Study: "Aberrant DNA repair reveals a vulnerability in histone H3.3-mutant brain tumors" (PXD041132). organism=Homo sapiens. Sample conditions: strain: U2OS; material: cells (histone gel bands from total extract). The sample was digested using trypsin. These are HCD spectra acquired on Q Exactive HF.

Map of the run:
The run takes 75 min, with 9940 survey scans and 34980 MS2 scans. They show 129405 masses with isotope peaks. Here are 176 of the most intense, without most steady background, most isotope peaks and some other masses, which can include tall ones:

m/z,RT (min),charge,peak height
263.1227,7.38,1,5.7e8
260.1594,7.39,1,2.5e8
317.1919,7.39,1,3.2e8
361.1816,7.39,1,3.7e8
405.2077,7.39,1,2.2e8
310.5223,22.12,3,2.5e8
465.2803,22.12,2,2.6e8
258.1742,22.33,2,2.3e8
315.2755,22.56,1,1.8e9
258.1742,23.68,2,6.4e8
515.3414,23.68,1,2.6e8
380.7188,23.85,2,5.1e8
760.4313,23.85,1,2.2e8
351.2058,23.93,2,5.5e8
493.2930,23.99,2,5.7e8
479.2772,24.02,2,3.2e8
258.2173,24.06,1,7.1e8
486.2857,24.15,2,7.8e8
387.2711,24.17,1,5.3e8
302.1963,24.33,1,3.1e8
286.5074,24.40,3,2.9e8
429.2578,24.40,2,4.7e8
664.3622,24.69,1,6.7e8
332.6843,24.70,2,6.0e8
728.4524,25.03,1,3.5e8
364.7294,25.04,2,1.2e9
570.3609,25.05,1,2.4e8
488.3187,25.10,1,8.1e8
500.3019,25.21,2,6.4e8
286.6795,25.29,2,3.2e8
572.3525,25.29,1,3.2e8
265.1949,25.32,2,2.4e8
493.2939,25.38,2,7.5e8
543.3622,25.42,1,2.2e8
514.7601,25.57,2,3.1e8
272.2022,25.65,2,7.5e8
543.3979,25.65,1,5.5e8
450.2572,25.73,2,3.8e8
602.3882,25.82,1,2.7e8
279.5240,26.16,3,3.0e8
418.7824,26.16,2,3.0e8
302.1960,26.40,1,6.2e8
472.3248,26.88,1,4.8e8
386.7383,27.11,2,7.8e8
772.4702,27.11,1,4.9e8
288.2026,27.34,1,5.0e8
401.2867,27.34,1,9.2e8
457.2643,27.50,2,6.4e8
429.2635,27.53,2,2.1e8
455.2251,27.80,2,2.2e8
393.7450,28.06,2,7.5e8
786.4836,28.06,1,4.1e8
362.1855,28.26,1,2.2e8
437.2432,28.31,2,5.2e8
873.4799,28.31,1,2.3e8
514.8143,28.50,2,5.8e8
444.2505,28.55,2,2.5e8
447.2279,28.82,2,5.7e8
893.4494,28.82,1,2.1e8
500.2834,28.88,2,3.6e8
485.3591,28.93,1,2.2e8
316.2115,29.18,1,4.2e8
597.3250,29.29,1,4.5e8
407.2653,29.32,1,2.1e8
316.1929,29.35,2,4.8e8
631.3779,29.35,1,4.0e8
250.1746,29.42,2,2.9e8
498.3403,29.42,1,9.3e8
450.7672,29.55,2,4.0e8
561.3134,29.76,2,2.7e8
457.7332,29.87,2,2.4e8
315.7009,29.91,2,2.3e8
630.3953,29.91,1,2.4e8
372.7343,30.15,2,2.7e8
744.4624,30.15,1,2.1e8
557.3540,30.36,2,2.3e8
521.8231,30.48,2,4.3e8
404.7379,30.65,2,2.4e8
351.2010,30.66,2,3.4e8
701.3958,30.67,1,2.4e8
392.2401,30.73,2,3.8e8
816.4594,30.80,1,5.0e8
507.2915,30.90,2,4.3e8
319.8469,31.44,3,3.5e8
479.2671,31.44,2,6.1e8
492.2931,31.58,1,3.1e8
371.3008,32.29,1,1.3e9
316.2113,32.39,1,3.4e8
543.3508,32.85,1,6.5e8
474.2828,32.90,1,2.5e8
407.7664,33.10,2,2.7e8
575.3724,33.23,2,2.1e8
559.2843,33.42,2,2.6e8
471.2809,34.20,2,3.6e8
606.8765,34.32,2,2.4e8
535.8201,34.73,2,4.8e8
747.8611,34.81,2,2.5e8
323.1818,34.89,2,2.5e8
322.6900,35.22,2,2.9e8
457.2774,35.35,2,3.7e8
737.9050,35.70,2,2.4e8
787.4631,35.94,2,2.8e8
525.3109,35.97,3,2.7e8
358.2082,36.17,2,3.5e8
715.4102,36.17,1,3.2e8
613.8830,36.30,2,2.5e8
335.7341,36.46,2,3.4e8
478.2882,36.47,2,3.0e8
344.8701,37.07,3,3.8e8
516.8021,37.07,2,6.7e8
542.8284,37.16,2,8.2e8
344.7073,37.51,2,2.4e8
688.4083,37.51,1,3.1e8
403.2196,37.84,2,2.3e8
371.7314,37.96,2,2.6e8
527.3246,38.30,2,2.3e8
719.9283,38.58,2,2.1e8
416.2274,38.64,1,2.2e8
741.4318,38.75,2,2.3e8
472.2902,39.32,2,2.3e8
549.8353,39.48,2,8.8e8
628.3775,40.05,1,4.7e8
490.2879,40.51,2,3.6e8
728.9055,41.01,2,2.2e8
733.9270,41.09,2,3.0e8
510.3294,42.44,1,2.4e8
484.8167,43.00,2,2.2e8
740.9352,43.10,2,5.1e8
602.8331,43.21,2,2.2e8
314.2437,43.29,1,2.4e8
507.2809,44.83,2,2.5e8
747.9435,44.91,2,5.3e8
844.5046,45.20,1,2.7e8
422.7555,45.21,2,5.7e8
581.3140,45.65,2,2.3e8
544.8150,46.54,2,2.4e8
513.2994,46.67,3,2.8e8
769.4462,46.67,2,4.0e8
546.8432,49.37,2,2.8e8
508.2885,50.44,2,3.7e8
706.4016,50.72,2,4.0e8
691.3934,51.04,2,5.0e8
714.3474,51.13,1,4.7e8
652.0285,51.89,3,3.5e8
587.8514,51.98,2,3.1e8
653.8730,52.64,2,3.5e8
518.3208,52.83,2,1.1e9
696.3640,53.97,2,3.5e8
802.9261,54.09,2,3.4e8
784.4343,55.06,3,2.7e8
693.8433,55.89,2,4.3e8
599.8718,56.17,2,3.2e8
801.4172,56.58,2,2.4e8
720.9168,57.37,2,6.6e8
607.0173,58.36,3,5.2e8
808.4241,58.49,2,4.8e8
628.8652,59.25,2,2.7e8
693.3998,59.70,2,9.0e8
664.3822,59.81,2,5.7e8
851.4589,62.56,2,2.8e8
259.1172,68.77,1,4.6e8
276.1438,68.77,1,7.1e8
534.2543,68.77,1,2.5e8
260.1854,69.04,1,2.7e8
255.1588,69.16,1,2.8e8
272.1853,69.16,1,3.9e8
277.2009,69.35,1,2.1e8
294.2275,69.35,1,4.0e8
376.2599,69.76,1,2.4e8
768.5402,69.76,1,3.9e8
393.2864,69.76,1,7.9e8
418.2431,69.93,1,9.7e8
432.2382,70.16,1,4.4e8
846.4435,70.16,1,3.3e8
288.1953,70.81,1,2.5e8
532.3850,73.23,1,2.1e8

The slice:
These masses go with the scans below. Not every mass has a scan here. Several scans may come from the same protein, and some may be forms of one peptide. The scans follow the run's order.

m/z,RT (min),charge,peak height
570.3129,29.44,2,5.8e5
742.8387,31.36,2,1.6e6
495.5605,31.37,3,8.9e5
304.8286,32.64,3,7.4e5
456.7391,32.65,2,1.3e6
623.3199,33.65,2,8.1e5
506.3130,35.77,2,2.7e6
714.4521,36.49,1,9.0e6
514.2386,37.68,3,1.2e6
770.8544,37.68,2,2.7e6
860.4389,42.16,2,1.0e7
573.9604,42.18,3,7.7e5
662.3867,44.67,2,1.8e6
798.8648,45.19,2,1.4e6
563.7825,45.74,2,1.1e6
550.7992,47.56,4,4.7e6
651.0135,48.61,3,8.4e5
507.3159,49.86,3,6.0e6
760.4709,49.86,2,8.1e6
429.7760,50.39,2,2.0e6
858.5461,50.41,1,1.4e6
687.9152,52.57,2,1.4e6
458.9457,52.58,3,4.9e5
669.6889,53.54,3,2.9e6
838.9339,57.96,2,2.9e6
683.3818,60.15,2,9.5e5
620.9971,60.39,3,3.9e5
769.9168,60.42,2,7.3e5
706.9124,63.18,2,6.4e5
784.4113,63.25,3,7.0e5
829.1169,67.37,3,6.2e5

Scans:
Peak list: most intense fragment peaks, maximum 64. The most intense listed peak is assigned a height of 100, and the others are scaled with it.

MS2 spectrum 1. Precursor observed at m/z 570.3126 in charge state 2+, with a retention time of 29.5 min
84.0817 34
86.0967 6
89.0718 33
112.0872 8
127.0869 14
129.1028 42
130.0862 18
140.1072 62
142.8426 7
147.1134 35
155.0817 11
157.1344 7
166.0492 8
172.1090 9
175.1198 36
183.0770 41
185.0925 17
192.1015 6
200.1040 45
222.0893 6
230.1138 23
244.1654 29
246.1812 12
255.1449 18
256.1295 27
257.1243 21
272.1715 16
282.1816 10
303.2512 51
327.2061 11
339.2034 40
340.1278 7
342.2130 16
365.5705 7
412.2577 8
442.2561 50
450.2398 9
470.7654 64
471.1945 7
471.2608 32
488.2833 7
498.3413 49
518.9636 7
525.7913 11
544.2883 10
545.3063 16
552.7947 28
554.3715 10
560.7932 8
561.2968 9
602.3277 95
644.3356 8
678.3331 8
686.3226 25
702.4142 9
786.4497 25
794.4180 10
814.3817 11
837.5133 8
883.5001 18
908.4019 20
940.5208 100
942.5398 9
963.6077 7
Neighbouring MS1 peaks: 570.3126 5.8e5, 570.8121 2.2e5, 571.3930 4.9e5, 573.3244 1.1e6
Peak identities: 147.1134 (y1) | 246.1812 (y2) | 488.2833 (y5) | 545.3063 (y6) | 602.3277 (y7) | 786.4497 (y8) | 883.5001 (y9) | 442.2561 (y9 2+) | 940.5208 (y10) | 470.7654 (y10 2+) | 200.1040 (b2) | 257.1243 (b3) | 129.1028 (y1-H2O) | 130.0862 (y1-NH3) | 471.2608 (y5-NH3) | 183.0770 (b2-NH3) | 172.1090 (a2) | 127.0869 (internal GP-CO) | 155.0817 (internal GP) | 282.1816 (internal PK[+56.0262]) | 339.2034 (internal GPK[+56.0262]) | 84.0817 (Imm-K-NH3)
Assignment: AQGPK[+56.0262]GGGNAVK
Conf.: 0.90
From: Peptidyl-prolyl cis-trans isomerase NIMA-interacting 4 (PIN4, Q9Y237)

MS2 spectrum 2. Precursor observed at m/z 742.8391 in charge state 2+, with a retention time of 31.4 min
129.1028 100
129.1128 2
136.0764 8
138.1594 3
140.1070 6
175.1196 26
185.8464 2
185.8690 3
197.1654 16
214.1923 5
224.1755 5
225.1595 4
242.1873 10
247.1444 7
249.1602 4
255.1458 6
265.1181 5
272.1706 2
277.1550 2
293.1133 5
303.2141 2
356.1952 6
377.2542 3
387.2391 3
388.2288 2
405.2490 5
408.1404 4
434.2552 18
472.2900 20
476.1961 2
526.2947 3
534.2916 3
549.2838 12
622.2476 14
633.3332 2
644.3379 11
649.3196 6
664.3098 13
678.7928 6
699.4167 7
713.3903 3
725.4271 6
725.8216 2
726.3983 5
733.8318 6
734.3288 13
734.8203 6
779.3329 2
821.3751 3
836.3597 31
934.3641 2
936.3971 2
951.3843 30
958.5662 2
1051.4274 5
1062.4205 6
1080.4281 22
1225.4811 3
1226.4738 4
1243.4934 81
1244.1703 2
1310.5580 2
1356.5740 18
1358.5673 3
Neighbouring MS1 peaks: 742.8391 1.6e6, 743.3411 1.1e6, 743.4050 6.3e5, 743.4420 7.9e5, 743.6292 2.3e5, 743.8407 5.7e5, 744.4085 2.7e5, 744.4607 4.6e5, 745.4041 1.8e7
Peak identities: 175.1196 (y1) | 303.2141 (y2) | 434.2552 (y3) | 549.2838 (y4) | 664.3098 (y5) | 779.3329 (y6) | 836.3597 (y7) | 951.3843 (y8) | 476.1961 (y8 2+) | 1080.4281 (y9) | 1243.4934 (y10) | 622.2476 (y10 2+) | 1356.5740 (y11) | 678.7928 (y11 2+) | 242.1873 (b2) | 405.2490 (b3) | 534.2916 (b4) | 649.3196 (b5) | 821.3751 (b7) | 936.3971 (b8) | 1051.4274 (b9) | 1310.5580 (b11) | 934.3641 (y8-NH3) | 1062.4205 (y9-H2O) | 1225.4811 (y10-H2O) | 1226.4738 (y10-NH3) | 224.1755 (b2-H2O) | 225.1595 (b2-NH3) | 387.2391 (b3-H2O) | 388.2288 (b3-NH3) | 214.1923 (a2) | 377.2542 (a3) | 733.8318 (precursor-H2O 2+) | 734.3288 (precursor-NH3 2+) | 249.1602 (internal IY-CO) | 265.1181 (internal YE-CO) | 277.1550 (internal IY) | 293.1133 (internal YE) | 408.1404 (internal YED) | 129.1128 (Imm-R) | 136.0764 (Imm-Y)
Assignment: KIYEDGDDDMKR
Conf.: 0.99
From: Calcyclin-binding protein (CACYBP, Q9HB71)

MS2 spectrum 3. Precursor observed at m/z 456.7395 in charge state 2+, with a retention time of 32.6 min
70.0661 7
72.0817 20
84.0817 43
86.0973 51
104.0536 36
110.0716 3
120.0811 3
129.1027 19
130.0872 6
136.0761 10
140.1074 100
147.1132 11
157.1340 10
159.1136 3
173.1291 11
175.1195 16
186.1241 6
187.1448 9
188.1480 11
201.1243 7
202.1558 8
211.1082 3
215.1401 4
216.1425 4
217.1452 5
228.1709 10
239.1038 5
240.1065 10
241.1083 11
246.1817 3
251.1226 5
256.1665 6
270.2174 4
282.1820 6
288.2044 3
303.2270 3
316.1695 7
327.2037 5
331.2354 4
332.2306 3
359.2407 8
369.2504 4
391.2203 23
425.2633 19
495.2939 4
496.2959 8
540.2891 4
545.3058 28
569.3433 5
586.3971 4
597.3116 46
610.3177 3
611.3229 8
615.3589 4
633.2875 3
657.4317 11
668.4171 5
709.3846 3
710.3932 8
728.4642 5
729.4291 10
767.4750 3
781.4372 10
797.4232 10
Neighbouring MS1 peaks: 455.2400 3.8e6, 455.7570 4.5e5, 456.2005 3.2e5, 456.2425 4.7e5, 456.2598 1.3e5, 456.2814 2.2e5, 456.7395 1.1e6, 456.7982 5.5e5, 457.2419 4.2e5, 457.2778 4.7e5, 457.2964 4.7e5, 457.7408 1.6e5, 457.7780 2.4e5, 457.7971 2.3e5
Peak identities: 175.1195 (y1) | 288.2044 (y2) | 425.2633 (y3) | 540.2891 (y4) | 597.3116 (y5) | 781.4372 (y6) | 391.2203 (y6 2+) | 316.1695 (b2) | 86.0973 (Imm-L/I) | 104.0536 (Imm-M) | 110.0716 (Imm-H)
Assignment: MK[+56.0262]GDHLR
Conf.: 0.90
From: m7GpppX diphosphatase (DCPS, Q96C86)

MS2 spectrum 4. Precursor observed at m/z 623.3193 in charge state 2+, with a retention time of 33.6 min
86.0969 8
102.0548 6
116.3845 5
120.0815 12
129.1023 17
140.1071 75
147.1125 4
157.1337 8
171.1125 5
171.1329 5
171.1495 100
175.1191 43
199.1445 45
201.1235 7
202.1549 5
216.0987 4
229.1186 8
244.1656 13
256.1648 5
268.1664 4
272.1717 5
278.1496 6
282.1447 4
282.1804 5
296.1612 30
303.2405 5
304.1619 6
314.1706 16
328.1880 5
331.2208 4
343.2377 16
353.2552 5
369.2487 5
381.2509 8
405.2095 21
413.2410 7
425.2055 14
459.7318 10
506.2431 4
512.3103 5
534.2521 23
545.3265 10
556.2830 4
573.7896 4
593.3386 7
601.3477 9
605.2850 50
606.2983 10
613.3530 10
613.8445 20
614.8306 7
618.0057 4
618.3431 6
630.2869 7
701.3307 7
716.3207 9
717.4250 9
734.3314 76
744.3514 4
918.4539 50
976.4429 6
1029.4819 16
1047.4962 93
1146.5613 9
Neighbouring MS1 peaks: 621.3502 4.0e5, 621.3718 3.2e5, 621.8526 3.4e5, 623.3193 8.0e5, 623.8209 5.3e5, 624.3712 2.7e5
Peak identities: 175.1191 (y1) | 304.1619 (y2) | 405.2095 (y3) | 534.2521 (y4) | 605.2850 (y5) | 734.3314 (y6) | 918.4539 (y7) | 459.7318 (y7 2+) | 1047.4962 (y8) | 1146.5613 (y9) | 573.7896 (y9 2+) | 199.1445 (b2) | 328.1880 (b3) | 512.3103 (b4) | 716.3207 (y6-H2O) | 1029.4819 (y8-H2O) | 171.1495 (a2) | 201.1235 (internal VE-CO) | 229.1186 (internal VE) | 296.1612 (internal EK[+56.0262]-H2O) | 314.1706 (internal EK[+56.0262]) | 413.2410 (internal VEK[+56.0262]) | 102.0548 (Imm-E)
Assignment: VVEK[+56.0262]EAETER
Conf.: 0.90
From: Erlin-1 (ERLIN1, O75477) (or a close relative)

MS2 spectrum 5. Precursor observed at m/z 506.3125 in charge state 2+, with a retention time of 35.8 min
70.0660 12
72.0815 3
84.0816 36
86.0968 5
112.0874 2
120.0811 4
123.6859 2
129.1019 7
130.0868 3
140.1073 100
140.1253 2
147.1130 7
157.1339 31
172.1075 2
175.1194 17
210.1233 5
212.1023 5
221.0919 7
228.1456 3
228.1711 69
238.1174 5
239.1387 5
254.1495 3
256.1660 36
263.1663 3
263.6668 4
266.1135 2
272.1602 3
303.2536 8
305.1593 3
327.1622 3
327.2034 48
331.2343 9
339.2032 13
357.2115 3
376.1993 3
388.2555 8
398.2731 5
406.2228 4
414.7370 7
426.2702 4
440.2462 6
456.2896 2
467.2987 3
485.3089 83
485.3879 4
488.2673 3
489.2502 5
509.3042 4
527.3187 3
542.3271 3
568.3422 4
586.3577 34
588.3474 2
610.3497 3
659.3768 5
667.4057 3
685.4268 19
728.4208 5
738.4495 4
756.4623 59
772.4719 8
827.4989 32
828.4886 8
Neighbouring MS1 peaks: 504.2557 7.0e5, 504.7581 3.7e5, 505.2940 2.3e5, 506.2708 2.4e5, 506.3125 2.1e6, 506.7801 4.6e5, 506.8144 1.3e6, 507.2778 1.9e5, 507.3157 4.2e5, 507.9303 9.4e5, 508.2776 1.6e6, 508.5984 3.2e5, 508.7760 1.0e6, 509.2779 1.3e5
Peak identities: 147.1130 (y1) | 331.2343 (y2) | 388.2555 (y3) | 485.3089 (y4) | 586.3577 (y5) | 685.4268 (y6) | 756.4623 (y7) | 827.4989 (y8) | 256.1660 (b2) | 327.2034 (b3) | 426.2702 (b4) | 527.3187 (b5) | 129.1019 (y1-H2O) | 130.0868 (y1-NH3) | 467.2987 (y4-H2O) | 568.3422 (y5-H2O) | 738.4495 (y7-H2O) | 239.1387 (b2-NH3) | 509.3042 (b5-H2O) | 157.1339 (a1) | 228.1711 (a2) | 254.1495 (internal AVT-H2O) | 272.1602 (internal AVT) | 339.2032 (internal PGK[+56.0262]) | 70.0660 (Imm-P) | 72.0815 (Imm-V) | 84.0816 (Imm-K-NH3)
Assignment: K[+56.0262]AAVTPGK[+56.0262]K
Conf.: 0.90
From: Nucleolin (NCL, P19338)

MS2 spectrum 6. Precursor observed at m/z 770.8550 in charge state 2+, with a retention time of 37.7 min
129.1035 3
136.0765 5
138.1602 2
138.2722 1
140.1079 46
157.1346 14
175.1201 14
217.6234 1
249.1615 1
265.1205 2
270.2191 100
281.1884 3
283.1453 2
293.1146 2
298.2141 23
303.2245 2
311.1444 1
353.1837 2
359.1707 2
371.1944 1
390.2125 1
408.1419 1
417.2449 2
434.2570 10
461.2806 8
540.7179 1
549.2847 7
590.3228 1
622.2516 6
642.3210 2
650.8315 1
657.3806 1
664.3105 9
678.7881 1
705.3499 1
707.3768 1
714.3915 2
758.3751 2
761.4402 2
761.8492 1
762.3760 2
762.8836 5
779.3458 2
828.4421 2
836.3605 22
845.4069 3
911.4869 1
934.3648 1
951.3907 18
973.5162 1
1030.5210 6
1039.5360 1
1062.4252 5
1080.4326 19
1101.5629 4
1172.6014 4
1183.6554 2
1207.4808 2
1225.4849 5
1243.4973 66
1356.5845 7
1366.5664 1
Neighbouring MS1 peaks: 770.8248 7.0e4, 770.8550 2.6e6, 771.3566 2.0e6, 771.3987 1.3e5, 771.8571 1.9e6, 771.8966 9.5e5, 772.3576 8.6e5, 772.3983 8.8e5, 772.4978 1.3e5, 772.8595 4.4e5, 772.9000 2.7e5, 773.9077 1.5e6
Compared with scan 2, this peptide measures about 56.03 Da heavier. Shared peaks include that scan's y6, y7, y8, y9, y10, y10 2+, y11 and y11 2+. Moved by the same mass: scan 2's b2 to 298.2141, b3 to 461.2806, b4 to 590.3228, b5 to 705.3499.
Peak identities: 175.1201 (y1) | 434.2570 (y3) | 549.2847 (y4) | 664.3105 (y5) | 779.3458 (y6) | 836.3605 (y7) | 951.3907 (y8) | 1080.4326 (y9) | 540.7179 (y9 2+) | 1243.4973 (y10) | 622.2516 (y10 2+) | 1356.5845 (y11) | 678.7881 (y11 2+) | 298.2141 (b2) | 461.2806 (b3) | 590.3228 (b4) | 705.3499 (b5) | 762.3760 (b6) | 934.3648 (y8-NH3) | 1062.4252 (y9-H2O) | 1225.4849 (y10-H2O) | 281.1884 (b2-NH3) | 157.1346 (a1) | 270.2191 (a2) | 761.8492 (precursor-H2O 2+) | 265.1205 (internal YE-CO) | 293.1146 (internal YE) | 408.1419 (internal YED) | 136.0765 (Imm-Y)
Assignment: K[+56.0262]IYEDGDDDMKR
Conf.: 0.90
From: Calcyclin-binding protein (CACYBP, Q9HB71)

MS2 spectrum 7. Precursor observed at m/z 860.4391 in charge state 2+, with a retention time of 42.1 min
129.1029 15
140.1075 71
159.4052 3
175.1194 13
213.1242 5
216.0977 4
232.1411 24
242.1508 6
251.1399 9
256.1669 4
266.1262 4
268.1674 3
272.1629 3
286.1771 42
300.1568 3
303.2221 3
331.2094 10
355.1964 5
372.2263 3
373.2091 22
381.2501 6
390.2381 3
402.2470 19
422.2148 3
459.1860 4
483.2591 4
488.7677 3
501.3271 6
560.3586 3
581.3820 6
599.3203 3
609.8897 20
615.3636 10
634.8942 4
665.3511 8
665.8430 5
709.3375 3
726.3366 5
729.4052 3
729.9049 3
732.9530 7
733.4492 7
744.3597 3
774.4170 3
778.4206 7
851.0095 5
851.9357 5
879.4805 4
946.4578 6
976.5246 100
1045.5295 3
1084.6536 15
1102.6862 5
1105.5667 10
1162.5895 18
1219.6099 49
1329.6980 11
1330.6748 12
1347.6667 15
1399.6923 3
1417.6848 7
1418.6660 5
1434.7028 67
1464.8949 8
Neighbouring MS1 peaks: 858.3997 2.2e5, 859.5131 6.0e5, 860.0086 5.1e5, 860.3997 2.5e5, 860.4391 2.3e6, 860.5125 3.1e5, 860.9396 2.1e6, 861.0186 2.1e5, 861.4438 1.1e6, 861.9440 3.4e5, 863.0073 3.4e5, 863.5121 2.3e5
Peak identities: 175.1194 (y1) | 232.1411 (y2) | 331.2094 (y3) | 402.2470 (y4) | 615.3636 (y6) | 778.4206 (y7) | 976.5246 (y9) | 488.7677 (y9 2+) | 1105.5667 (y10) | 1162.5895 (y11) | 1219.6099 (y12) | 1347.6667 (y13) | 1434.7028 (y14) | 286.1771 (b2) | 373.2091 (b3) | 744.3597 (b7) | 1417.6848 (y14-NH3) | 709.3375 (y14-NH3 2+) | 268.1674 (b2-H2O) | 355.1964 (b3-H2O) | 483.2591 (b4-H2O) | 216.0977 (internal SQ) | 272.1629 (internal K[+56.0262]S)
Assignment: TK[+56.0262]SQGGEPTYNVAVGR
Conf.: 0.90
From: Profilin-2 (PFN2, P35080)

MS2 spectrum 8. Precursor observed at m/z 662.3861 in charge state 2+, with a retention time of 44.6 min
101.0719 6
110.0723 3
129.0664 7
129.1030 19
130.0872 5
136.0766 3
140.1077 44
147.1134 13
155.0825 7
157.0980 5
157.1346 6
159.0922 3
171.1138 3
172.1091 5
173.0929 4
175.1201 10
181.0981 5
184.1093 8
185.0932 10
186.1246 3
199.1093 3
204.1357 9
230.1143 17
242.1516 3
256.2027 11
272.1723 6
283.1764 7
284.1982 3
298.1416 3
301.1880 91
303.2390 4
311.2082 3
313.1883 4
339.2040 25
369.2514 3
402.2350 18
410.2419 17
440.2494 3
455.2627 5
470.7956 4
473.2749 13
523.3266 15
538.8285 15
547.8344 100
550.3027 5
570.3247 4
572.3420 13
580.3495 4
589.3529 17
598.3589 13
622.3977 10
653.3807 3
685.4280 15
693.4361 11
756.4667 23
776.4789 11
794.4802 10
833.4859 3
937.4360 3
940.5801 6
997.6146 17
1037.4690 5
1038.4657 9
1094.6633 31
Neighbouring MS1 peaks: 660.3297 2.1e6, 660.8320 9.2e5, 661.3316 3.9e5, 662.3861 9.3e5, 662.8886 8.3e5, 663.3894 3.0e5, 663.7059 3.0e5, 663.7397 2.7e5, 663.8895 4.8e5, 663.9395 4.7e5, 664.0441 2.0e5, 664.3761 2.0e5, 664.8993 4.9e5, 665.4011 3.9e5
Peak identities: 147.1134 (y1) | 204.1357 (y2) | 301.1880 (y3) | 402.2350 (y4) | 473.2749 (y5) | 572.3420 (y6) | 685.4280 (y7) | 756.4667 (y8) | 940.5801 (y9) | 470.7956 (y9 2+) | 997.6146 (y10) | 1094.6633 (y11) | 547.8344 (y11 2+) | 598.3589 (y12 2+) | 129.0664 (b2) | 230.1143 (b3) | 129.1030 (y1-H2O) | 130.0872 (y1-NH3) | 186.1246 (y2-H2O) | 283.1764 (y3-H2O) | 455.2627 (y5-H2O) | 538.8285 (y11-H2O 2+) | 589.3529 (y12-H2O 2+) | 550.3027 (b6-H2O) | 833.4859 (b9-H2O) | 101.0719 (a2) | 653.3807 (precursor-H2O 2+) | 155.0825 (internal PG) | 171.1138 (internal VA) | 173.0929 (internal AT) | 181.0981 (internal TP-H2O) | 199.1093 (internal TP) | 242.1516 (internal GK[+56.0262]) | 284.1982 (internal ALV) | 313.1883 (internal GK[+56.0262]A) | 339.2040 (internal PGK[+56.0262]) | 369.2514 (internal K[+56.0262]AL) | 410.2419 (internal PGK[+56.0262]A) | 440.2494 (internal TPGK[+56.0262]) | 523.3266 (internal PGK[+56.0262]AL) | 622.3977 (internal PGK[+56.0262]ALV)
Assignment: GATPGK[+56.0262]ALVATPGK
Conf.: 0.90
From: Nucleolin (NCL, P19338)

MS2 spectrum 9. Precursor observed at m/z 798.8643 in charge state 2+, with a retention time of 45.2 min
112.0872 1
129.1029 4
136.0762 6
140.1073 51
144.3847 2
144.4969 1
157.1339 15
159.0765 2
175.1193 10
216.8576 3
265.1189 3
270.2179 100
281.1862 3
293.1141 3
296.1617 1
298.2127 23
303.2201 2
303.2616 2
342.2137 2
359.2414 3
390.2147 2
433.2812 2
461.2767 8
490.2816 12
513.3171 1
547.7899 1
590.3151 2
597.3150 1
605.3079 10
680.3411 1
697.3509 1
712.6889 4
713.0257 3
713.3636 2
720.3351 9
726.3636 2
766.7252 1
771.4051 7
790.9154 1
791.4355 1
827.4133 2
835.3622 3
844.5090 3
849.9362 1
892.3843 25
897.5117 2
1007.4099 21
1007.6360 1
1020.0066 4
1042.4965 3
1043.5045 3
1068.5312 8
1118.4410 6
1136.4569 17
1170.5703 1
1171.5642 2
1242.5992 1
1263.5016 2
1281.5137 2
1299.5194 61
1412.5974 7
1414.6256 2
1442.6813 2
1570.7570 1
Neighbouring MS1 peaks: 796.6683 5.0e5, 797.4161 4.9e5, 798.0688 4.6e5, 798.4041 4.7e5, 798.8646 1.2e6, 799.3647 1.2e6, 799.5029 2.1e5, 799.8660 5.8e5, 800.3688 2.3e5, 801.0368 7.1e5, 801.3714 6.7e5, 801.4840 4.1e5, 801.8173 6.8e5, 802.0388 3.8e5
Compared with scan 6, the neutral mass is about 56.02 Da heavier. The peaks in common include scan 6's b2, b3, b4 and y1. Shifted by that mass: that scan's y3 to 490.2816, y4 to 605.3079, y5 to 720.3351, y6 to 835.3622, y7 to 892.3843.
Peak identities: 175.1193 (y1) | 359.2414 (y2) | 490.2816 (y3) | 605.3079 (y4) | 720.3351 (y5) | 835.3622 (y6) | 892.3843 (y7) | 1007.4099 (y8) | 1136.4569 (y9) | 1299.5194 (y10) | 1412.5974 (y11) | 298.2127 (b2) | 461.2767 (b3) | 590.3151 (b4) | 342.2137 (y2-NH3) | 1118.4410 (y9-H2O) | 1281.5137 (y10-H2O) | 281.1862 (b2-NH3) | 157.1339 (a1) | 270.2179 (a2) | 433.2812 (a3) | 265.1189 (internal YE-CO) | 293.1141 (internal YE) | 112.0872 (Imm-R-NH3) | 136.0762 (Imm-Y)
Assignment: K[+56.0262]IYEDGDDDMK[+56.0262]R
Conf.: 0.90
From: Calcyclin-binding protein (CACYBP, Q9HB71)

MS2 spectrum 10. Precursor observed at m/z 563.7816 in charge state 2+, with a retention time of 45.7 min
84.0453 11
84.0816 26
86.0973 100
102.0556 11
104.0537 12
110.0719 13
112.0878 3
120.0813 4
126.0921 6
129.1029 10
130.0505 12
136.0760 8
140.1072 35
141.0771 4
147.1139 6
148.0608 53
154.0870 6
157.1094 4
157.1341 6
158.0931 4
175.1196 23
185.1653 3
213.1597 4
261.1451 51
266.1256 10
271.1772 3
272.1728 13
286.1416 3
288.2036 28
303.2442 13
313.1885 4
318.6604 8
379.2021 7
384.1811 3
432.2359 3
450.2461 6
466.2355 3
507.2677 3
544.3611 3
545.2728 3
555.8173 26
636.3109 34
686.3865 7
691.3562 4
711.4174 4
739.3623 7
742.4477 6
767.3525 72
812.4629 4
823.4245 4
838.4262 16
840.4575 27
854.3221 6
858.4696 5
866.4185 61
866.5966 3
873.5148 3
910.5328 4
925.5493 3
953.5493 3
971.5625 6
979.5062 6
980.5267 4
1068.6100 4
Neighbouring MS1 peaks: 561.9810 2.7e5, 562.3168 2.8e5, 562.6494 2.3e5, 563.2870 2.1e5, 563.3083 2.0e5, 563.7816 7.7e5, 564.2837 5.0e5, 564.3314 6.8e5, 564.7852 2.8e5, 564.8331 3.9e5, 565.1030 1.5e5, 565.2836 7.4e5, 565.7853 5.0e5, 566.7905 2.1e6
Peak identities: 148.0608 (y1) | 261.1451 (y2) | 266.1256 (b2) | 450.2461 (b3) | 507.2677 (b4) | 636.3109 (b5) | 318.6604 (b5 2+) | 767.3525 (b6) | 384.1811 (b6 2+) | 866.4185 (b7) | 979.5062 (b8) | 130.0505 (y1-H2O) | 432.2359 (b3-H2O) | 739.3623 (a6) | 838.4262 (a7) | 185.1653 (internal VL-CO) | 213.1597 (internal VL) | 313.1885 (internal QK[+56.0262]) | 84.0453 (Imm-E-H2O) | 86.0973 (Imm-L/I) | 102.0556 (Imm-E) | 104.0537 (Imm-M) | 110.0719 (Imm-H)
Assignment: HQK[+56.0262]GEMVLE
Conf.: 0.90
From: Sphingolipid delta(4)-desaturase DES1 (DEGS1, O15121)

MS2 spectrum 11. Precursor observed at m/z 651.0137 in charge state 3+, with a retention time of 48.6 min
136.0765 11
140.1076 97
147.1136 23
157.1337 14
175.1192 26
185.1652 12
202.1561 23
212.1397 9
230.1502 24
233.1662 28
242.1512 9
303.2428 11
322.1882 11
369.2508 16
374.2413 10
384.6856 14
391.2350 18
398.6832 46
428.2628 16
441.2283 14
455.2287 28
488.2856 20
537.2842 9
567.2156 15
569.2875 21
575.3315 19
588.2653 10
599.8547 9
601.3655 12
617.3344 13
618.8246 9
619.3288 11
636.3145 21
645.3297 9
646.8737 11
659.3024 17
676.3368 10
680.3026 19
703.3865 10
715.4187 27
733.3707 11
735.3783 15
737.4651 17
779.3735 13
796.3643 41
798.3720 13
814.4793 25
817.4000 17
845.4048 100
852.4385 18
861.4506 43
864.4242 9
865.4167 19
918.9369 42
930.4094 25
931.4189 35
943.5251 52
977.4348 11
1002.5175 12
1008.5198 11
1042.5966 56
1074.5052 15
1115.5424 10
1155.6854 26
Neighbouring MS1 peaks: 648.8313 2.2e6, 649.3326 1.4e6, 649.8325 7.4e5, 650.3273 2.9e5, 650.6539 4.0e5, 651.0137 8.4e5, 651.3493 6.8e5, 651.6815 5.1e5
Peak identities: 147.1136 (y1) | 374.2413 (y3) | 488.2856 (y4) | 601.3655 (y5) | 715.4187 (y6) | 814.4793 (y7) | 943.5251 (y8) | 1042.5966 (y9) | 1155.6854 (y10) | 646.8737 (y11 2+) | 861.4506 (y15 2+) | 617.3344 (y16 3+) | 230.1502 (b2) | 588.2653 (b5) | 659.3024 (b6) | 796.3643 (b7) | 398.6832 (b7 2+) | 455.2287 (b8 2+) | 1008.5198 (b9) | 569.2875 (b10 2+) | 618.8246 (b11 2+) | 852.4385 (y15-H2O 2+) | 212.1397 (b2-H2O) | 202.1561 (a2) | 322.1882 (internal AHL) | 619.3288 (b11 2+ isotope)
Assignment: TKENDAHLVEVNLNNIK
Conf.: 0.99
From: Tropomodulin-3 (TMOD3, Q9NYL9)

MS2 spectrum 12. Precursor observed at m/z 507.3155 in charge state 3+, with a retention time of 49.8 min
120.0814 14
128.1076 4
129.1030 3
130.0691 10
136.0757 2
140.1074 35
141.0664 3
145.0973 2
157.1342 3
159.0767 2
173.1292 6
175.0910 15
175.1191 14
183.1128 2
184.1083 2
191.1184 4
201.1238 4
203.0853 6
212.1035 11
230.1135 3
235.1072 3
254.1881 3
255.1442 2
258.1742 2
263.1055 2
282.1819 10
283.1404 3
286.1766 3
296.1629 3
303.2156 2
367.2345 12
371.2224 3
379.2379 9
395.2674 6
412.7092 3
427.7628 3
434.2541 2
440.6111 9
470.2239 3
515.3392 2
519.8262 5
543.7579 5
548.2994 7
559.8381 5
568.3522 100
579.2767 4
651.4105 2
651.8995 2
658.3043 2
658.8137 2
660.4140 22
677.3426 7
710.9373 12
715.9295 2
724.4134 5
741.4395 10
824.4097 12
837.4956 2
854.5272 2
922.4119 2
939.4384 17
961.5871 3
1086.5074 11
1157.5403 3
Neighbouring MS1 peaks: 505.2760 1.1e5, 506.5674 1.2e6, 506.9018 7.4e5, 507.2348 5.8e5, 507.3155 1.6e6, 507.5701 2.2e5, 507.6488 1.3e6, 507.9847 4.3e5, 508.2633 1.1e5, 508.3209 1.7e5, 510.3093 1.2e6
Peak identities: 175.1191 (y1) | 515.3392 (y4) | 258.1742 (y4 2+) | 741.4395 (y6) | 371.2224 (y6 2+) | 854.5272 (y7) | 427.7628 (y7 2+) | 519.8262 (y8 2+) | 568.3522 (y9 2+) | 379.2379 (y9 3+) | 660.4140 (y10 2+) | 440.6111 (y10 3+) | 710.9373 (y11 2+) | 201.1238 (b2) | 724.4134 (y6-NH3) | 837.4956 (y7-NH3) | 559.8381 (y9-NH3 2+) | 651.4105 (y10-H2O 2+) | 651.8995 (y10-NH3 2+) | 183.1128 (b2-H2O) | 367.2345 (b3-H2O) | 173.1292 (a2) | 254.1881 (internal K[+56.0262]P-CO) | 282.1819 (internal K[+56.0262]P) | 286.1766 (internal TK[+56.0262]) | 395.2674 (internal PK[+56.0262]I)
Assignment: VTK[+56.0262]PK[+56.0262]IPEAIRR
Conf.: 0.90
From: Erlin-1 (ERLIN1, O75477)

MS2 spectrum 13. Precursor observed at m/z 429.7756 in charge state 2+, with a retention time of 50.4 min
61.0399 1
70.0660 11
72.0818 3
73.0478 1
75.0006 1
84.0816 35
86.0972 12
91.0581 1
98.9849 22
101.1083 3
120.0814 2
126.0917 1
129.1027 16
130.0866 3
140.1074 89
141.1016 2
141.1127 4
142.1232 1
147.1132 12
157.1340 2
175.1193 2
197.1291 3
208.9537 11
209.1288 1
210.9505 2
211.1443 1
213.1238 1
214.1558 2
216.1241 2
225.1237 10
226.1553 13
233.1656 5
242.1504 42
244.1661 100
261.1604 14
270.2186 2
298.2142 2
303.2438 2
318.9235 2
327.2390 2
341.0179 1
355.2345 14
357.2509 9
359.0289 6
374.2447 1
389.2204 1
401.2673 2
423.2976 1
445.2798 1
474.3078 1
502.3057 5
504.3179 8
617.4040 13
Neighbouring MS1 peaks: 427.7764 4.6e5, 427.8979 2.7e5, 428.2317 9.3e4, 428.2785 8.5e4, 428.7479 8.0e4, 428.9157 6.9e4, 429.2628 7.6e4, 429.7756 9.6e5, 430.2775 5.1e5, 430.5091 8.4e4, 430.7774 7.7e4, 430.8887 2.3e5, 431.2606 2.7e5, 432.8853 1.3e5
Peak identities: 147.1132 (y1) | 244.1661 (y2) | 357.2509 (y3) | 504.3179 (y4) | 617.4040 (y5) | 401.2673 (y6 2+) | 242.1504 (b2) | 355.2345 (b3) | 502.3057 (b4) | 129.1027 (y1-H2O) | 130.0866 (y1-NH3) | 226.1553 (y2-H2O) | 225.1237 (b2-NH3) | 214.1558 (a2) | 327.2390 (a3) | 474.3078 (a4) | 211.1443 (internal IP) | 233.1656 (internal IF-CO) | 261.1604 (internal IF) | 270.2186 (internal K[+56.0262]I-CO) | 298.2142 (internal K[+56.0262]I) | 374.2447 (internal IFI) | 445.2798 (internal K[+56.0262]IF) | 70.0660 (Imm-P) | 84.0816 (Imm-K-NH3) | 86.0972 (Imm-L/I) | 101.1083 (Imm-K) | 120.0814 (Imm-F)
Assignment: GK[+56.0262]IFIPK
Conf.: 0.90
From: Tropomodulin-3 (TMOD3, Q9NYL9) (or a close relative)

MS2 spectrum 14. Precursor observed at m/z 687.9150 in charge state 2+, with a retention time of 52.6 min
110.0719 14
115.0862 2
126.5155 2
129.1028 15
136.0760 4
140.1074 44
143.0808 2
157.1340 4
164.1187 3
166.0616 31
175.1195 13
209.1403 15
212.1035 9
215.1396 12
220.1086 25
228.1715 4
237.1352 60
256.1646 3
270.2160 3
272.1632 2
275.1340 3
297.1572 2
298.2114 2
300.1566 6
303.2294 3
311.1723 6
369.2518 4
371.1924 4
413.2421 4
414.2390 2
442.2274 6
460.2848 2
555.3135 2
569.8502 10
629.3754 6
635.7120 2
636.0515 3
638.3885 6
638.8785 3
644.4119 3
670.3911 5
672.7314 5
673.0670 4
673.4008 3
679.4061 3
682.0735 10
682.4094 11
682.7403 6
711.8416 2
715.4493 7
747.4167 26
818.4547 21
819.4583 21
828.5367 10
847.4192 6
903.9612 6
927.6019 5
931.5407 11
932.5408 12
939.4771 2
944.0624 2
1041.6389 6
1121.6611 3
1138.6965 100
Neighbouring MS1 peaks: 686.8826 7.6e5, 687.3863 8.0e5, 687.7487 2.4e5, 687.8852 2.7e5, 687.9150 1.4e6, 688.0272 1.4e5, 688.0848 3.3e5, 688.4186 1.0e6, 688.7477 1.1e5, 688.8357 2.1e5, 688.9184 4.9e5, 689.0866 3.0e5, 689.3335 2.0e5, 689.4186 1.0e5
Peak identities: 175.1195 (y1) | 460.2848 (y4) | 644.4119 (y5) | 715.4493 (y6) | 828.5367 (y7) | 927.6019 (y8) | 1041.6389 (y9) | 1138.6965 (y10) | 569.8502 (y10 2+) | 638.3885 (y11 2+) | 237.1352 (b2) | 1121.6611 (y10-NH3) | 629.3754 (y11-H2O 2+) | 209.1403 (a2) | 679.4061 (precursor-NH3 2+) | 212.1035 (internal PN) | 215.1396 (internal LT) | 228.1715 (internal AK[+56.0262]-CO) | 256.1646 (internal AK[+56.0262]) | 311.1723 (internal PNV) | 369.2518 (internal LAK[+56.0262]) | 110.0719 (Imm-H)
Assignment: VHPNVLAK[+56.0262]ALTR
Conf.: 0.90
From: Pseudouridylate synthase RPUSD4, mitochondrial (RPUSD4, Q96CM3)

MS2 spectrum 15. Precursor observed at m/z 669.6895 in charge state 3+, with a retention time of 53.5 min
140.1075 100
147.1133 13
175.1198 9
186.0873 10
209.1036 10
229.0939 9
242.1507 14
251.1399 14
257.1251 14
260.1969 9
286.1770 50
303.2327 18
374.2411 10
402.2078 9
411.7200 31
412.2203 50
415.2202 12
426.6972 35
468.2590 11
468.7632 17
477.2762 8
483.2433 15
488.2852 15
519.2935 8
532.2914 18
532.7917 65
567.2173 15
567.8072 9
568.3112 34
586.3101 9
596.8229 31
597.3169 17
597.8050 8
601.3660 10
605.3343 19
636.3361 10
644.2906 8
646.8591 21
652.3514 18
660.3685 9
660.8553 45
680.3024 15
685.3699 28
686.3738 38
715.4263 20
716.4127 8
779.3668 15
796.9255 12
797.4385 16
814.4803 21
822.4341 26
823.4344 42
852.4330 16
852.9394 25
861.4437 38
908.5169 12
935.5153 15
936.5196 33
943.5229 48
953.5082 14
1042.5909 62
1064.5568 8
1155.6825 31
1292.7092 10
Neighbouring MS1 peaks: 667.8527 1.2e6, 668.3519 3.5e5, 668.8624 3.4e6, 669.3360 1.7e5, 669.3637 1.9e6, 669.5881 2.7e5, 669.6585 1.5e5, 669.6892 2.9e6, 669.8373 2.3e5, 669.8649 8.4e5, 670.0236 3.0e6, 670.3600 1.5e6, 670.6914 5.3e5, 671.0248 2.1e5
Relative to scan 11, the neutral mass is about 56.03 Da heavier. The peaks in common include that scan's y3, y4, y5, y7, y8, y9, y10 and y15 2+. Moved by the same mass, divided by the ion's charge: that scan's b2 to 286.1770, b5 to 644.2906, b7 2+ to 426.6972, b8 2+ to 483.2433.
Peak identities: 147.1133 (y1) | 260.1969 (y2) | 374.2411 (y3) | 488.2852 (y4) | 601.3660 (y5) | 814.4803 (y7) | 943.5229 (y8) | 1042.5909 (y9) | 1155.6825 (y10) | 796.9255 (y14 2+) | 861.4437 (y15 2+) | 953.5082 (y16 2+) | 286.1770 (b2) | 415.2202 (b3) | 644.2906 (b5) | 426.6972 (b7 2+) | 483.2433 (b8 2+) | 852.9394 (y15-NH3 2+)
Assignment: TK[+56.0262]ENDAHLVEVNLNNIK
Conf.: 0.90
From: Tropomodulin-3 (TMOD3, Q9NYL9)

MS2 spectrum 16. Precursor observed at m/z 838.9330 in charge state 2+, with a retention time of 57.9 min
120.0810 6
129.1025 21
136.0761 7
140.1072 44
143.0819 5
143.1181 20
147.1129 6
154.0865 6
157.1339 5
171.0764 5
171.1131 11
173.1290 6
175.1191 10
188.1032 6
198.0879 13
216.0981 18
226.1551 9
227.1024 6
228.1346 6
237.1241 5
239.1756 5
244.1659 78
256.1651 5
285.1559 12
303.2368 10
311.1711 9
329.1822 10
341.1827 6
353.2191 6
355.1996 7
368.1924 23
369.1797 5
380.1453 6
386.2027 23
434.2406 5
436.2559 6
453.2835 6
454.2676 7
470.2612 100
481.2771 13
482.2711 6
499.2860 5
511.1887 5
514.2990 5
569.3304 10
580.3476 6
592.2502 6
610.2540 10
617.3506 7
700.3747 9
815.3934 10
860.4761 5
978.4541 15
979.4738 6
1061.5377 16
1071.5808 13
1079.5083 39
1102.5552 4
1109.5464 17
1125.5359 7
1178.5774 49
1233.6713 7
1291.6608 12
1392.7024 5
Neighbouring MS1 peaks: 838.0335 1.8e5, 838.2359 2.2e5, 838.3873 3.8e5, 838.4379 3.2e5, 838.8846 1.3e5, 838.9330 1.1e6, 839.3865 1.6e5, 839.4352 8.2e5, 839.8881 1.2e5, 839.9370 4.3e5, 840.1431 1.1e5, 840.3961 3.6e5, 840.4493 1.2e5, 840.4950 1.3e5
Peak identities: 147.1129 (y1) | 244.1659 (y2) | 470.2612 (y4) | 569.3304 (y5) | 700.3747 (y6) | 815.3934 (y7) | 978.4541 (y8) | 1079.5083 (y9) | 1178.5774 (y10) | 1291.6608 (y11) | 1392.7024 (y12) | 171.1131 (b2) | 285.1559 (b3) | 386.2027 (b4) | 499.2860 (b5) | 129.1025 (y1-H2O) | 226.1551 (y2-H2O) | 355.1996 (y3-H2O) | 368.1924 (b4-H2O) | 369.1797 (b4-NH3) | 481.2771 (b5-H2O) | 580.3476 (b6-H2O) | 143.1181 (a2) | 188.1032 (internal NT-CO) | 198.0879 (internal NT-H2O) | 216.0981 (internal NT) | 227.1024 (internal PE) | 228.1346 (internal IN) | 311.1711 (internal INT-H2O) | 329.1822 (internal INT) | 380.1453 (internal TYD) | 511.1887 (internal TYDM) | 136.0761 (Imm-Y)
Assignment: GINTLVTYDMVPEPK
Conf.: 0.99
From: Cytochrome c oxidase subunit 5A, mitochondrial (COX5A, P20674)

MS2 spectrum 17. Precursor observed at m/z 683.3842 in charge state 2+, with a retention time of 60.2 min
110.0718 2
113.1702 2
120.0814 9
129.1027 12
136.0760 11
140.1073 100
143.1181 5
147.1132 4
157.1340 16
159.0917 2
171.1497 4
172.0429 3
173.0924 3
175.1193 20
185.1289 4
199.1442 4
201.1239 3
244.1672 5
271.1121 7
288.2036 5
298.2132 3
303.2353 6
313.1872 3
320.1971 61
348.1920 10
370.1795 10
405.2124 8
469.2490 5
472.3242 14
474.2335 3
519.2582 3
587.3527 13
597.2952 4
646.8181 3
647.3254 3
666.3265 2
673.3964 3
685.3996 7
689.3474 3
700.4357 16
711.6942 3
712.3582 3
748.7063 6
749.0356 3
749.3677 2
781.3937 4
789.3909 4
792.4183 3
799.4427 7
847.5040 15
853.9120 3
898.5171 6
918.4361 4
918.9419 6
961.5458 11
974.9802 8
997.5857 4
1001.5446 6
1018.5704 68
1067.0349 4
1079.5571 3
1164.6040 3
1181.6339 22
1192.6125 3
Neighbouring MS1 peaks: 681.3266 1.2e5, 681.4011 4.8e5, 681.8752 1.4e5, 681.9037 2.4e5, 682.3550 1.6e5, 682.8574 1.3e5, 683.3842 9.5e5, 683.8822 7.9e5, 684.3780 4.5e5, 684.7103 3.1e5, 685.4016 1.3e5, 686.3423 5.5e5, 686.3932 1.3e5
Peak identities: 175.1193 (y1) | 288.2036 (y2) | 472.3242 (y3) | 587.3527 (y4) | 700.4357 (y5) | 847.5040 (y6) | 961.5458 (y7) | 1018.5704 (y8) | 1181.6339 (y9) | 348.1920 (b2) | 405.2124 (b3) | 519.2582 (b4) | 666.3265 (b5) | 1001.5446 (y8-NH3) | 1164.6040 (y9-NH3) | 157.1340 (a1) | 320.1971 (a2) | 298.2132 (internal K[+56.0262]L) | 120.0814 (Imm-F) | 136.0760 (Imm-Y)
Assignment: K[+56.0262]YGNFIDK[+56.0262]LR
Conf.: 0.80
Alternatives: [+56.0262]-KYGNFIDK[+56.0262]LR, probability 0.10
From: GTP-binding protein 10 (GTPBP10, A4D1E9)

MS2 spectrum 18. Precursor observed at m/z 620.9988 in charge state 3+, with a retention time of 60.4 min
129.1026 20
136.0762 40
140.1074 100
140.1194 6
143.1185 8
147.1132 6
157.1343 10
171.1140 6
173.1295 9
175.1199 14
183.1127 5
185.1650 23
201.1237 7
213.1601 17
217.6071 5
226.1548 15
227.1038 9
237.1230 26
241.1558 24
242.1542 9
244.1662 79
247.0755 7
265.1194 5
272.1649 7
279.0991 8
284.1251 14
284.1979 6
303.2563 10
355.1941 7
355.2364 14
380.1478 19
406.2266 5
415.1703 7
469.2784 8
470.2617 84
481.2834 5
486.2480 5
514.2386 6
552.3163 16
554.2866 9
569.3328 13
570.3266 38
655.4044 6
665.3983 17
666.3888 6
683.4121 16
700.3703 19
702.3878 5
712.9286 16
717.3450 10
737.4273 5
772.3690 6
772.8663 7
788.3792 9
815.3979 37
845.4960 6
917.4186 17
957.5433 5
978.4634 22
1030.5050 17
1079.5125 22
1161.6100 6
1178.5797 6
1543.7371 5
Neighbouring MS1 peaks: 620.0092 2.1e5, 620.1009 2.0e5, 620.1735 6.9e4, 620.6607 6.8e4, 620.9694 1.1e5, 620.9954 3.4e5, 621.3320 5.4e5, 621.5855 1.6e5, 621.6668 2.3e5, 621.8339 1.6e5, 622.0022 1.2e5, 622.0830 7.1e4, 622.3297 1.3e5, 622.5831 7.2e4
Relative to scan 16, the neutral mass is about 184.12 Da heavier. Shared peaks include scan 16's y2, y4, y5, y6, y7, y8, y9 and y10. Shifted by that mass: that scan's b2 to 355.2364 (b3 here), b3 to 469.2784 (b4 here), b4 to 570.3266 (b5 here), b5 to 683.4121 (b6 here).
Peak identities: 147.1132 (y1) | 244.1662 (y2) | 470.2617 (y4) | 569.3328 (y5) | 700.3703 (y6) | 815.3979 (y7) | 978.4634 (y8) | 1079.5125 (y9) | 1178.5797 (y10) | 355.2364 (b3) | 469.2784 (b4) | 570.3266 (b5) | 683.4121 (b6) | 1161.6100 (b10) | 129.1026 (y1-H2O) | 226.1548 (y2-H2O) | 552.3163 (b5-H2O) | 665.3983 (b6-H2O) | 666.3888 (b6-NH3) | 157.1343 (a1) | 143.1185 (internal GI-CO) | 171.1140 (internal GI) | 173.1295 (internal VT-CO) | 183.1127 (internal VT-H2O) | 185.1650 (internal LV-CO) | 201.1237 (internal VT) | 213.1601 (internal LV) | 227.1038 (internal PE) | 237.1230 (internal TY-CO) | 247.0755 (internal DM) | 265.1194 (internal TY) | 279.0991 (internal YD) | 380.1478 (internal TYD) | 136.0762 (Imm-Y)
Assignment: K[+56.0262]GINTLVTYDMVPEPK
Conf.: 0.80
Alternatives: [+56.0262]-KGINTLVTYDMVPEPK, probability 0.10
From: Cytochrome c oxidase subunit 5A, mitochondrial (COX5A, P20674)

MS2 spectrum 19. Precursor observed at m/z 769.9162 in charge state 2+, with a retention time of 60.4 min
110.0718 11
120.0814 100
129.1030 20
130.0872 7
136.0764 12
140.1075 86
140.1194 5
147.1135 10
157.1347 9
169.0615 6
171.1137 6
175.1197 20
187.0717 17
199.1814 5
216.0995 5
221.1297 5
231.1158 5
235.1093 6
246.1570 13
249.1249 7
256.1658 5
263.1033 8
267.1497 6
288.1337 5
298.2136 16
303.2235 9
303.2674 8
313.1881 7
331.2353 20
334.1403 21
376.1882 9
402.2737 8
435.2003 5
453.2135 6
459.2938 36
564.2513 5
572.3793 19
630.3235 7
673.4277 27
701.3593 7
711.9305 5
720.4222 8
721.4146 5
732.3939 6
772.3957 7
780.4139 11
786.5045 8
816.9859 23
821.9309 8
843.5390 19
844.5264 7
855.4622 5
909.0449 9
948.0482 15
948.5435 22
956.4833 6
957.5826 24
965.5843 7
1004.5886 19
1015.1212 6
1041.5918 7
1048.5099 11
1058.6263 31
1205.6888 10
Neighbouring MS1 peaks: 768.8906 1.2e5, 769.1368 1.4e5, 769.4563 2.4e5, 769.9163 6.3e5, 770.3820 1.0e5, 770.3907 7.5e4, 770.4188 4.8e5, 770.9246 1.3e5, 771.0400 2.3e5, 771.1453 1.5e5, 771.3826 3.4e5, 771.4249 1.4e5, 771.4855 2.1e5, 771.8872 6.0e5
Peak identities: 147.1135 (y1) | 331.2353 (y2) | 402.2737 (y3) | 459.2938 (y4) | 572.3793 (y5) | 673.4277 (y6) | 786.5045 (y7) | 843.5390 (y8) | 957.5826 (y9) | 1058.6263 (y10) | 1205.6888 (y11) | 187.0717 (b2) | 334.1403 (b3) | 129.1030 (y1-H2O) | 130.0872 (y1-NH3) | 1041.5918 (y10-NH3) | 169.0615 (b2-H2O) | 564.2513 (b5-H2O) | 171.1137 (internal GL) | 216.0995 (internal TN) | 221.1297 (internal FT-CO) | 231.1158 (internal FT-H2O) | 249.1249 (internal FT) | 256.1658 (internal AK[+56.0262]) | 313.1881 (internal GAK[+56.0262]) | 453.2135 (internal GFFT) | 120.0814 (Imm-F)
Assignment: EGFFTNGLTLGAK[+56.0262]K
Conf.: 0.90
From: Profilin-2 (PFN2, P35080)

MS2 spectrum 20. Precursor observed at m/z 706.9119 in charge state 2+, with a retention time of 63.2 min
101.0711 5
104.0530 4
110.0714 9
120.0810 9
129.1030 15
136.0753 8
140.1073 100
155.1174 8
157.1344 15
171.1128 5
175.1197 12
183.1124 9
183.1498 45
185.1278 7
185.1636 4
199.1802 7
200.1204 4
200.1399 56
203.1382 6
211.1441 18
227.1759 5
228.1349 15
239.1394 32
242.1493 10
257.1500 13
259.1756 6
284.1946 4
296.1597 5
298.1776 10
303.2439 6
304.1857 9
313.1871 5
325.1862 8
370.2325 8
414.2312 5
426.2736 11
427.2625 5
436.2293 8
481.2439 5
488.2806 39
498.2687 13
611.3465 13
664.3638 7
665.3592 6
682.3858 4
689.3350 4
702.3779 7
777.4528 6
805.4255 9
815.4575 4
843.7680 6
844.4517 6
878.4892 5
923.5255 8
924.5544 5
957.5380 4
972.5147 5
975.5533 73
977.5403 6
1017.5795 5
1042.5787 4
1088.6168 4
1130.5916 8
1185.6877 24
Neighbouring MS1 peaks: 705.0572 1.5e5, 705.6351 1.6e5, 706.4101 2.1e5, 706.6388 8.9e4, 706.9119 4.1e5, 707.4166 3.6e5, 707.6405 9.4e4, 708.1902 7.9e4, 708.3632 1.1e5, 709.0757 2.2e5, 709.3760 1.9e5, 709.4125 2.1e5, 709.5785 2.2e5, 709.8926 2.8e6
Peak identities: 203.1382 (y1) | 664.3638 (y5) | 777.4528 (y6) | 878.4892 (y7) | 975.5533 (y8) | 488.2806 (y8 2+) | 1088.6168 (y9) | 1185.6877 (y10) | 228.1349 (b2) | 325.1862 (b3) | 185.1278 (y1-H2O) | 257.1500 (y2-NH3) | 957.5380 (y8-H2O) | 200.1399 (a2) | 702.3779 (internal PTLKDF) | 120.0810 (Imm-F)
Assignment: NIPIPTLKDFAK[+56.0262]
Conf.: 0.70
Alternatives: NIPIPTLK[+56.0262]DFAK, probability 0.20
From: Tropomodulin-3 (TMOD3, Q9NYL9)

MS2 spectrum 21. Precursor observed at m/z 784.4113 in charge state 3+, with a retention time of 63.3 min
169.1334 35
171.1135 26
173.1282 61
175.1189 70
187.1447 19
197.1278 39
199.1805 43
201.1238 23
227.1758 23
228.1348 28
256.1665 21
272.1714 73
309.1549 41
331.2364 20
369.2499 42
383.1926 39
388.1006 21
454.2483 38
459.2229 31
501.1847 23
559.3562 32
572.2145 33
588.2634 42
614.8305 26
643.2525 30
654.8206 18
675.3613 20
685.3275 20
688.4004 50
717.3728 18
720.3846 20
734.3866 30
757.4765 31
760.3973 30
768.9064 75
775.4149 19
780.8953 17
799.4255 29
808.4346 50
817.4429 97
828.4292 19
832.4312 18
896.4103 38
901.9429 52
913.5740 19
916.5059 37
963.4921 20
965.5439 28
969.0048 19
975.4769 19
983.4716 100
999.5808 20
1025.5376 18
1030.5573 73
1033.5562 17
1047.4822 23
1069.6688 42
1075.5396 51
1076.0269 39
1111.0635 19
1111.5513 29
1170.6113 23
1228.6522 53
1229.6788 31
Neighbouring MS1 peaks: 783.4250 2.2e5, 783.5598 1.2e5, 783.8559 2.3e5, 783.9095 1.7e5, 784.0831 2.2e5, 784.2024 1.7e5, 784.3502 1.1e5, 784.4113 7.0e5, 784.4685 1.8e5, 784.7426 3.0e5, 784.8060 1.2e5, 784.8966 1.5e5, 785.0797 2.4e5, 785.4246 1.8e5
Peak identities: 175.1189 (y1) | 559.3562 (y4) | 688.4004 (y5) | 817.4429 (y6) | 916.5059 (y7) | 1030.5573 (y8) | 1228.6522 (y10) | 614.8305 (y10 2+) | 720.3846 (y12 2+) | 768.9064 (y13 2+) | 227.1758 (b2) | 799.4255 (y6-H2O) | 760.3973 (y13-NH3 2+) | 199.1805 (a2) | 309.1549 (internal PPN) | 459.2229 (internal PVFD) | 588.2634 (internal PVFDE)
Assignment: ILPVFDEPPNPTNVEESLK[+56.0262]R with an M+1 precursor
Conf.: 0.85
Alternatives: ILPVFDEPPN[+0.9840]PTNVEESLK[+56.0262]R, probability 0.05
From: Tropomodulin-3 (TMOD3, Q9NYL9)

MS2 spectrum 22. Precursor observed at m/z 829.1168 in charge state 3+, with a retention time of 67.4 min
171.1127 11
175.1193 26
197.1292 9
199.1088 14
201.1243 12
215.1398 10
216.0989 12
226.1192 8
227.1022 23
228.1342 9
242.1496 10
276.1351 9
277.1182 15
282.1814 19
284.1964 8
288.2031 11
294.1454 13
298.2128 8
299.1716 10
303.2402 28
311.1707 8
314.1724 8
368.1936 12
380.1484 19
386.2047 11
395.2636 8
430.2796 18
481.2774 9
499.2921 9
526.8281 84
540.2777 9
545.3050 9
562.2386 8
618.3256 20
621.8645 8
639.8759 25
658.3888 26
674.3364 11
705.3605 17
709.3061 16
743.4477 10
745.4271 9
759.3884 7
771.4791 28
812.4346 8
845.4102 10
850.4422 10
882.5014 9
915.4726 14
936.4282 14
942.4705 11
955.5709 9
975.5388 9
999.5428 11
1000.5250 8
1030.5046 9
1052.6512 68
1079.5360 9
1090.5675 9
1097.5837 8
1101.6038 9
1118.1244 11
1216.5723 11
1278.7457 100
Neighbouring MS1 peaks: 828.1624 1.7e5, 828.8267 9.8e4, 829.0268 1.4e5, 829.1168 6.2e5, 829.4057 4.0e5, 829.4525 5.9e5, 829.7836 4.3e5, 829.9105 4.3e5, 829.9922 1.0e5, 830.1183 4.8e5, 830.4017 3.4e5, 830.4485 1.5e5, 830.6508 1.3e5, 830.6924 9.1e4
Compared with scan 16, this peptide measures about 808.48 Da heavier. The peaks in common include scan 16's b2, b4 and b5. Shifted by that mass: that scan's y2 to 1052.6512 (y9 here), y4 to 1278.7457 (y11 here).
Peak identities: 175.1193 (y1) | 288.2031 (y2) | 430.2796 (y4) | 545.3050 (y5) | 658.3888 (y6) | 771.4791 (y7) | 1052.6512 (y9) | 526.8281 (y9 2+) | 1278.7457 (y11) | 639.8759 (y11 2+) | 812.4346 (y14 2+) | 171.1127 (b2) | 386.2047 (b4) | 499.2921 (b5) | 368.1936 (b4-H2O) | 481.2774 (b5-H2O) | 1090.5675 (b20-H2O 2+) | 197.1292 (internal VP) | 199.1088 (internal PE-CO) | 201.1243 (internal VT) | 215.1398 (internal TL) | 216.0989 (internal NT) | 227.1022 (internal PE) | 228.1342 (internal IN) | 282.1814 (internal PK[+56.0262]) | 298.2128 (internal K[+56.0262]I) | 380.1484 (internal TYD) | 395.2636 (internal PK[+56.0262]I)
Assignment: GINTLVTYDMVPEPK[+56.0262]IIDAALR
Conf.: 0.90
From: Cytochrome c oxidase subunit 5A, mitochondrial (COX5A, P20674)

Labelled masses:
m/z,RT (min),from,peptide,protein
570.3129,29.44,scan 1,AQGPK[+56.0262]GGGNAVK,PIN4
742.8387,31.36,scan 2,KIYEDGDDDMKR,CACYBP
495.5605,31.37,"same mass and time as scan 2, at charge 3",KIYEDGDDDMKR,CACYBP
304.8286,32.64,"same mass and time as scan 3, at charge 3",MK[+56.0262]GDHLR,DCPS
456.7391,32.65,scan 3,MK[+56.0262]GDHLR,DCPS
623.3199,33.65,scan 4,VVEK[+56.0262]EAETER,ERLIN1 (or a close relative)
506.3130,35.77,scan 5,K[+56.0262]AAVTPGK[+56.0262]K,NCL
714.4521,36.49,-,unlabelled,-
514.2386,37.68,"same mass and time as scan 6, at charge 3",K[+56.0262]IYEDGDDDMKR,CACYBP
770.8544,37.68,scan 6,K[+56.0262]IYEDGDDDMKR,CACYBP
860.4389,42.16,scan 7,TK[+56.0262]SQGGEPTYNVAVGR,PFN2
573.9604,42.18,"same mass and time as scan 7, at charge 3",TK[+56.0262]SQGGEPTYNVAVGR,PFN2
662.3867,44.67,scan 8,GATPGK[+56.0262]ALVATPGK,NCL
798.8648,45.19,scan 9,K[+56.0262]IYEDGDDDMK[+56.0262]R,CACYBP
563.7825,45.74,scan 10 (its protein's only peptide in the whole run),HQK[+56.0262]GEMVLE,DEGS1 (rests on one peptide)
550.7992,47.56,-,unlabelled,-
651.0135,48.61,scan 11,TKENDAHLVEVNLNNIK,TMOD3
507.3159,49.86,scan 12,VTK[+56.0262]PK[+56.0262]IPEAIRR,ERLIN1
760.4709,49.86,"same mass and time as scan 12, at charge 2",VTK[+56.0262]PK[+56.0262]IPEAIRR,ERLIN1
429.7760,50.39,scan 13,GK[+56.0262]IFIPK,TMOD3 (or a close relative)
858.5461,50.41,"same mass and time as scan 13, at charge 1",GK[+56.0262]IFIPK,TMOD3 (or a close relative)
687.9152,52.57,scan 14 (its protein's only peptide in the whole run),VHPNVLAK[+56.0262]ALTR,RPUSD4 (rests on one peptide)
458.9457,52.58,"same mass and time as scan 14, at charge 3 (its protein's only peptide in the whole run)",VHPNVLAK[+56.0262]ALTR,RPUSD4 (rests on one peptide)
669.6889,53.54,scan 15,TK[+56.0262]ENDAHLVEVNLNNIK,TMOD3
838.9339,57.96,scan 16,GINTLVTYDMVPEPK,COX5A
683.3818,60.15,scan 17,K[+56.0262]YGNFIDK[+56.0262]LR (site uncertain),GTPBP10
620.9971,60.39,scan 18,K[+56.0262]GINTLVTYDMVPEPK (site uncertain),COX5A
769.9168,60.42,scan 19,EGFFTNGLTLGAK[+56.0262]K,PFN2
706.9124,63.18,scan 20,NIPIPTLKDFAK[+56.0262] (site uncertain),TMOD3
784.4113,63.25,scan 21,ILPVFDEPPNPTNVEESLK[+56.0262]R with an M+1 precursor,TMOD3
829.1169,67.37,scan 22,GINTLVTYDMVPEPK[+56.0262]IIDAALR,COX5A

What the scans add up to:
- Scans 4 and 12: 2 peptides of Erlin-1 (ERLIN1, O75477). These scans cover residues 172-183 and 204-213 of its 348 residues. 1 of the peptides could also come from a close relative.
- Scans 5 and 8: 2 peptides of Nucleolin (NCL, P19338). These scans cover residues 80-88 and 111-124 of its 710 residues.
- Scans 7 and 19: 2 peptides of Profilin-2 (PFN2, P35080). These scans cover residues 57-70 and 90-105 of its 140 residues.
- Scans 11, 13, 15, 20 and 21: 4 peptides of Tropomodulin-3 (TMOD3, Q9NYL9). These scans cover residues 95-101 and 173-221 of its 352 residues. 1 of the peptides could also come from a close relative.
- Scans 16, 18 and 22: 3 peptides of Cytochrome c oxidase subunit 5A, mitochondrial (COX5A, P20674). These scans cover residues 72-94 of its 150 residues.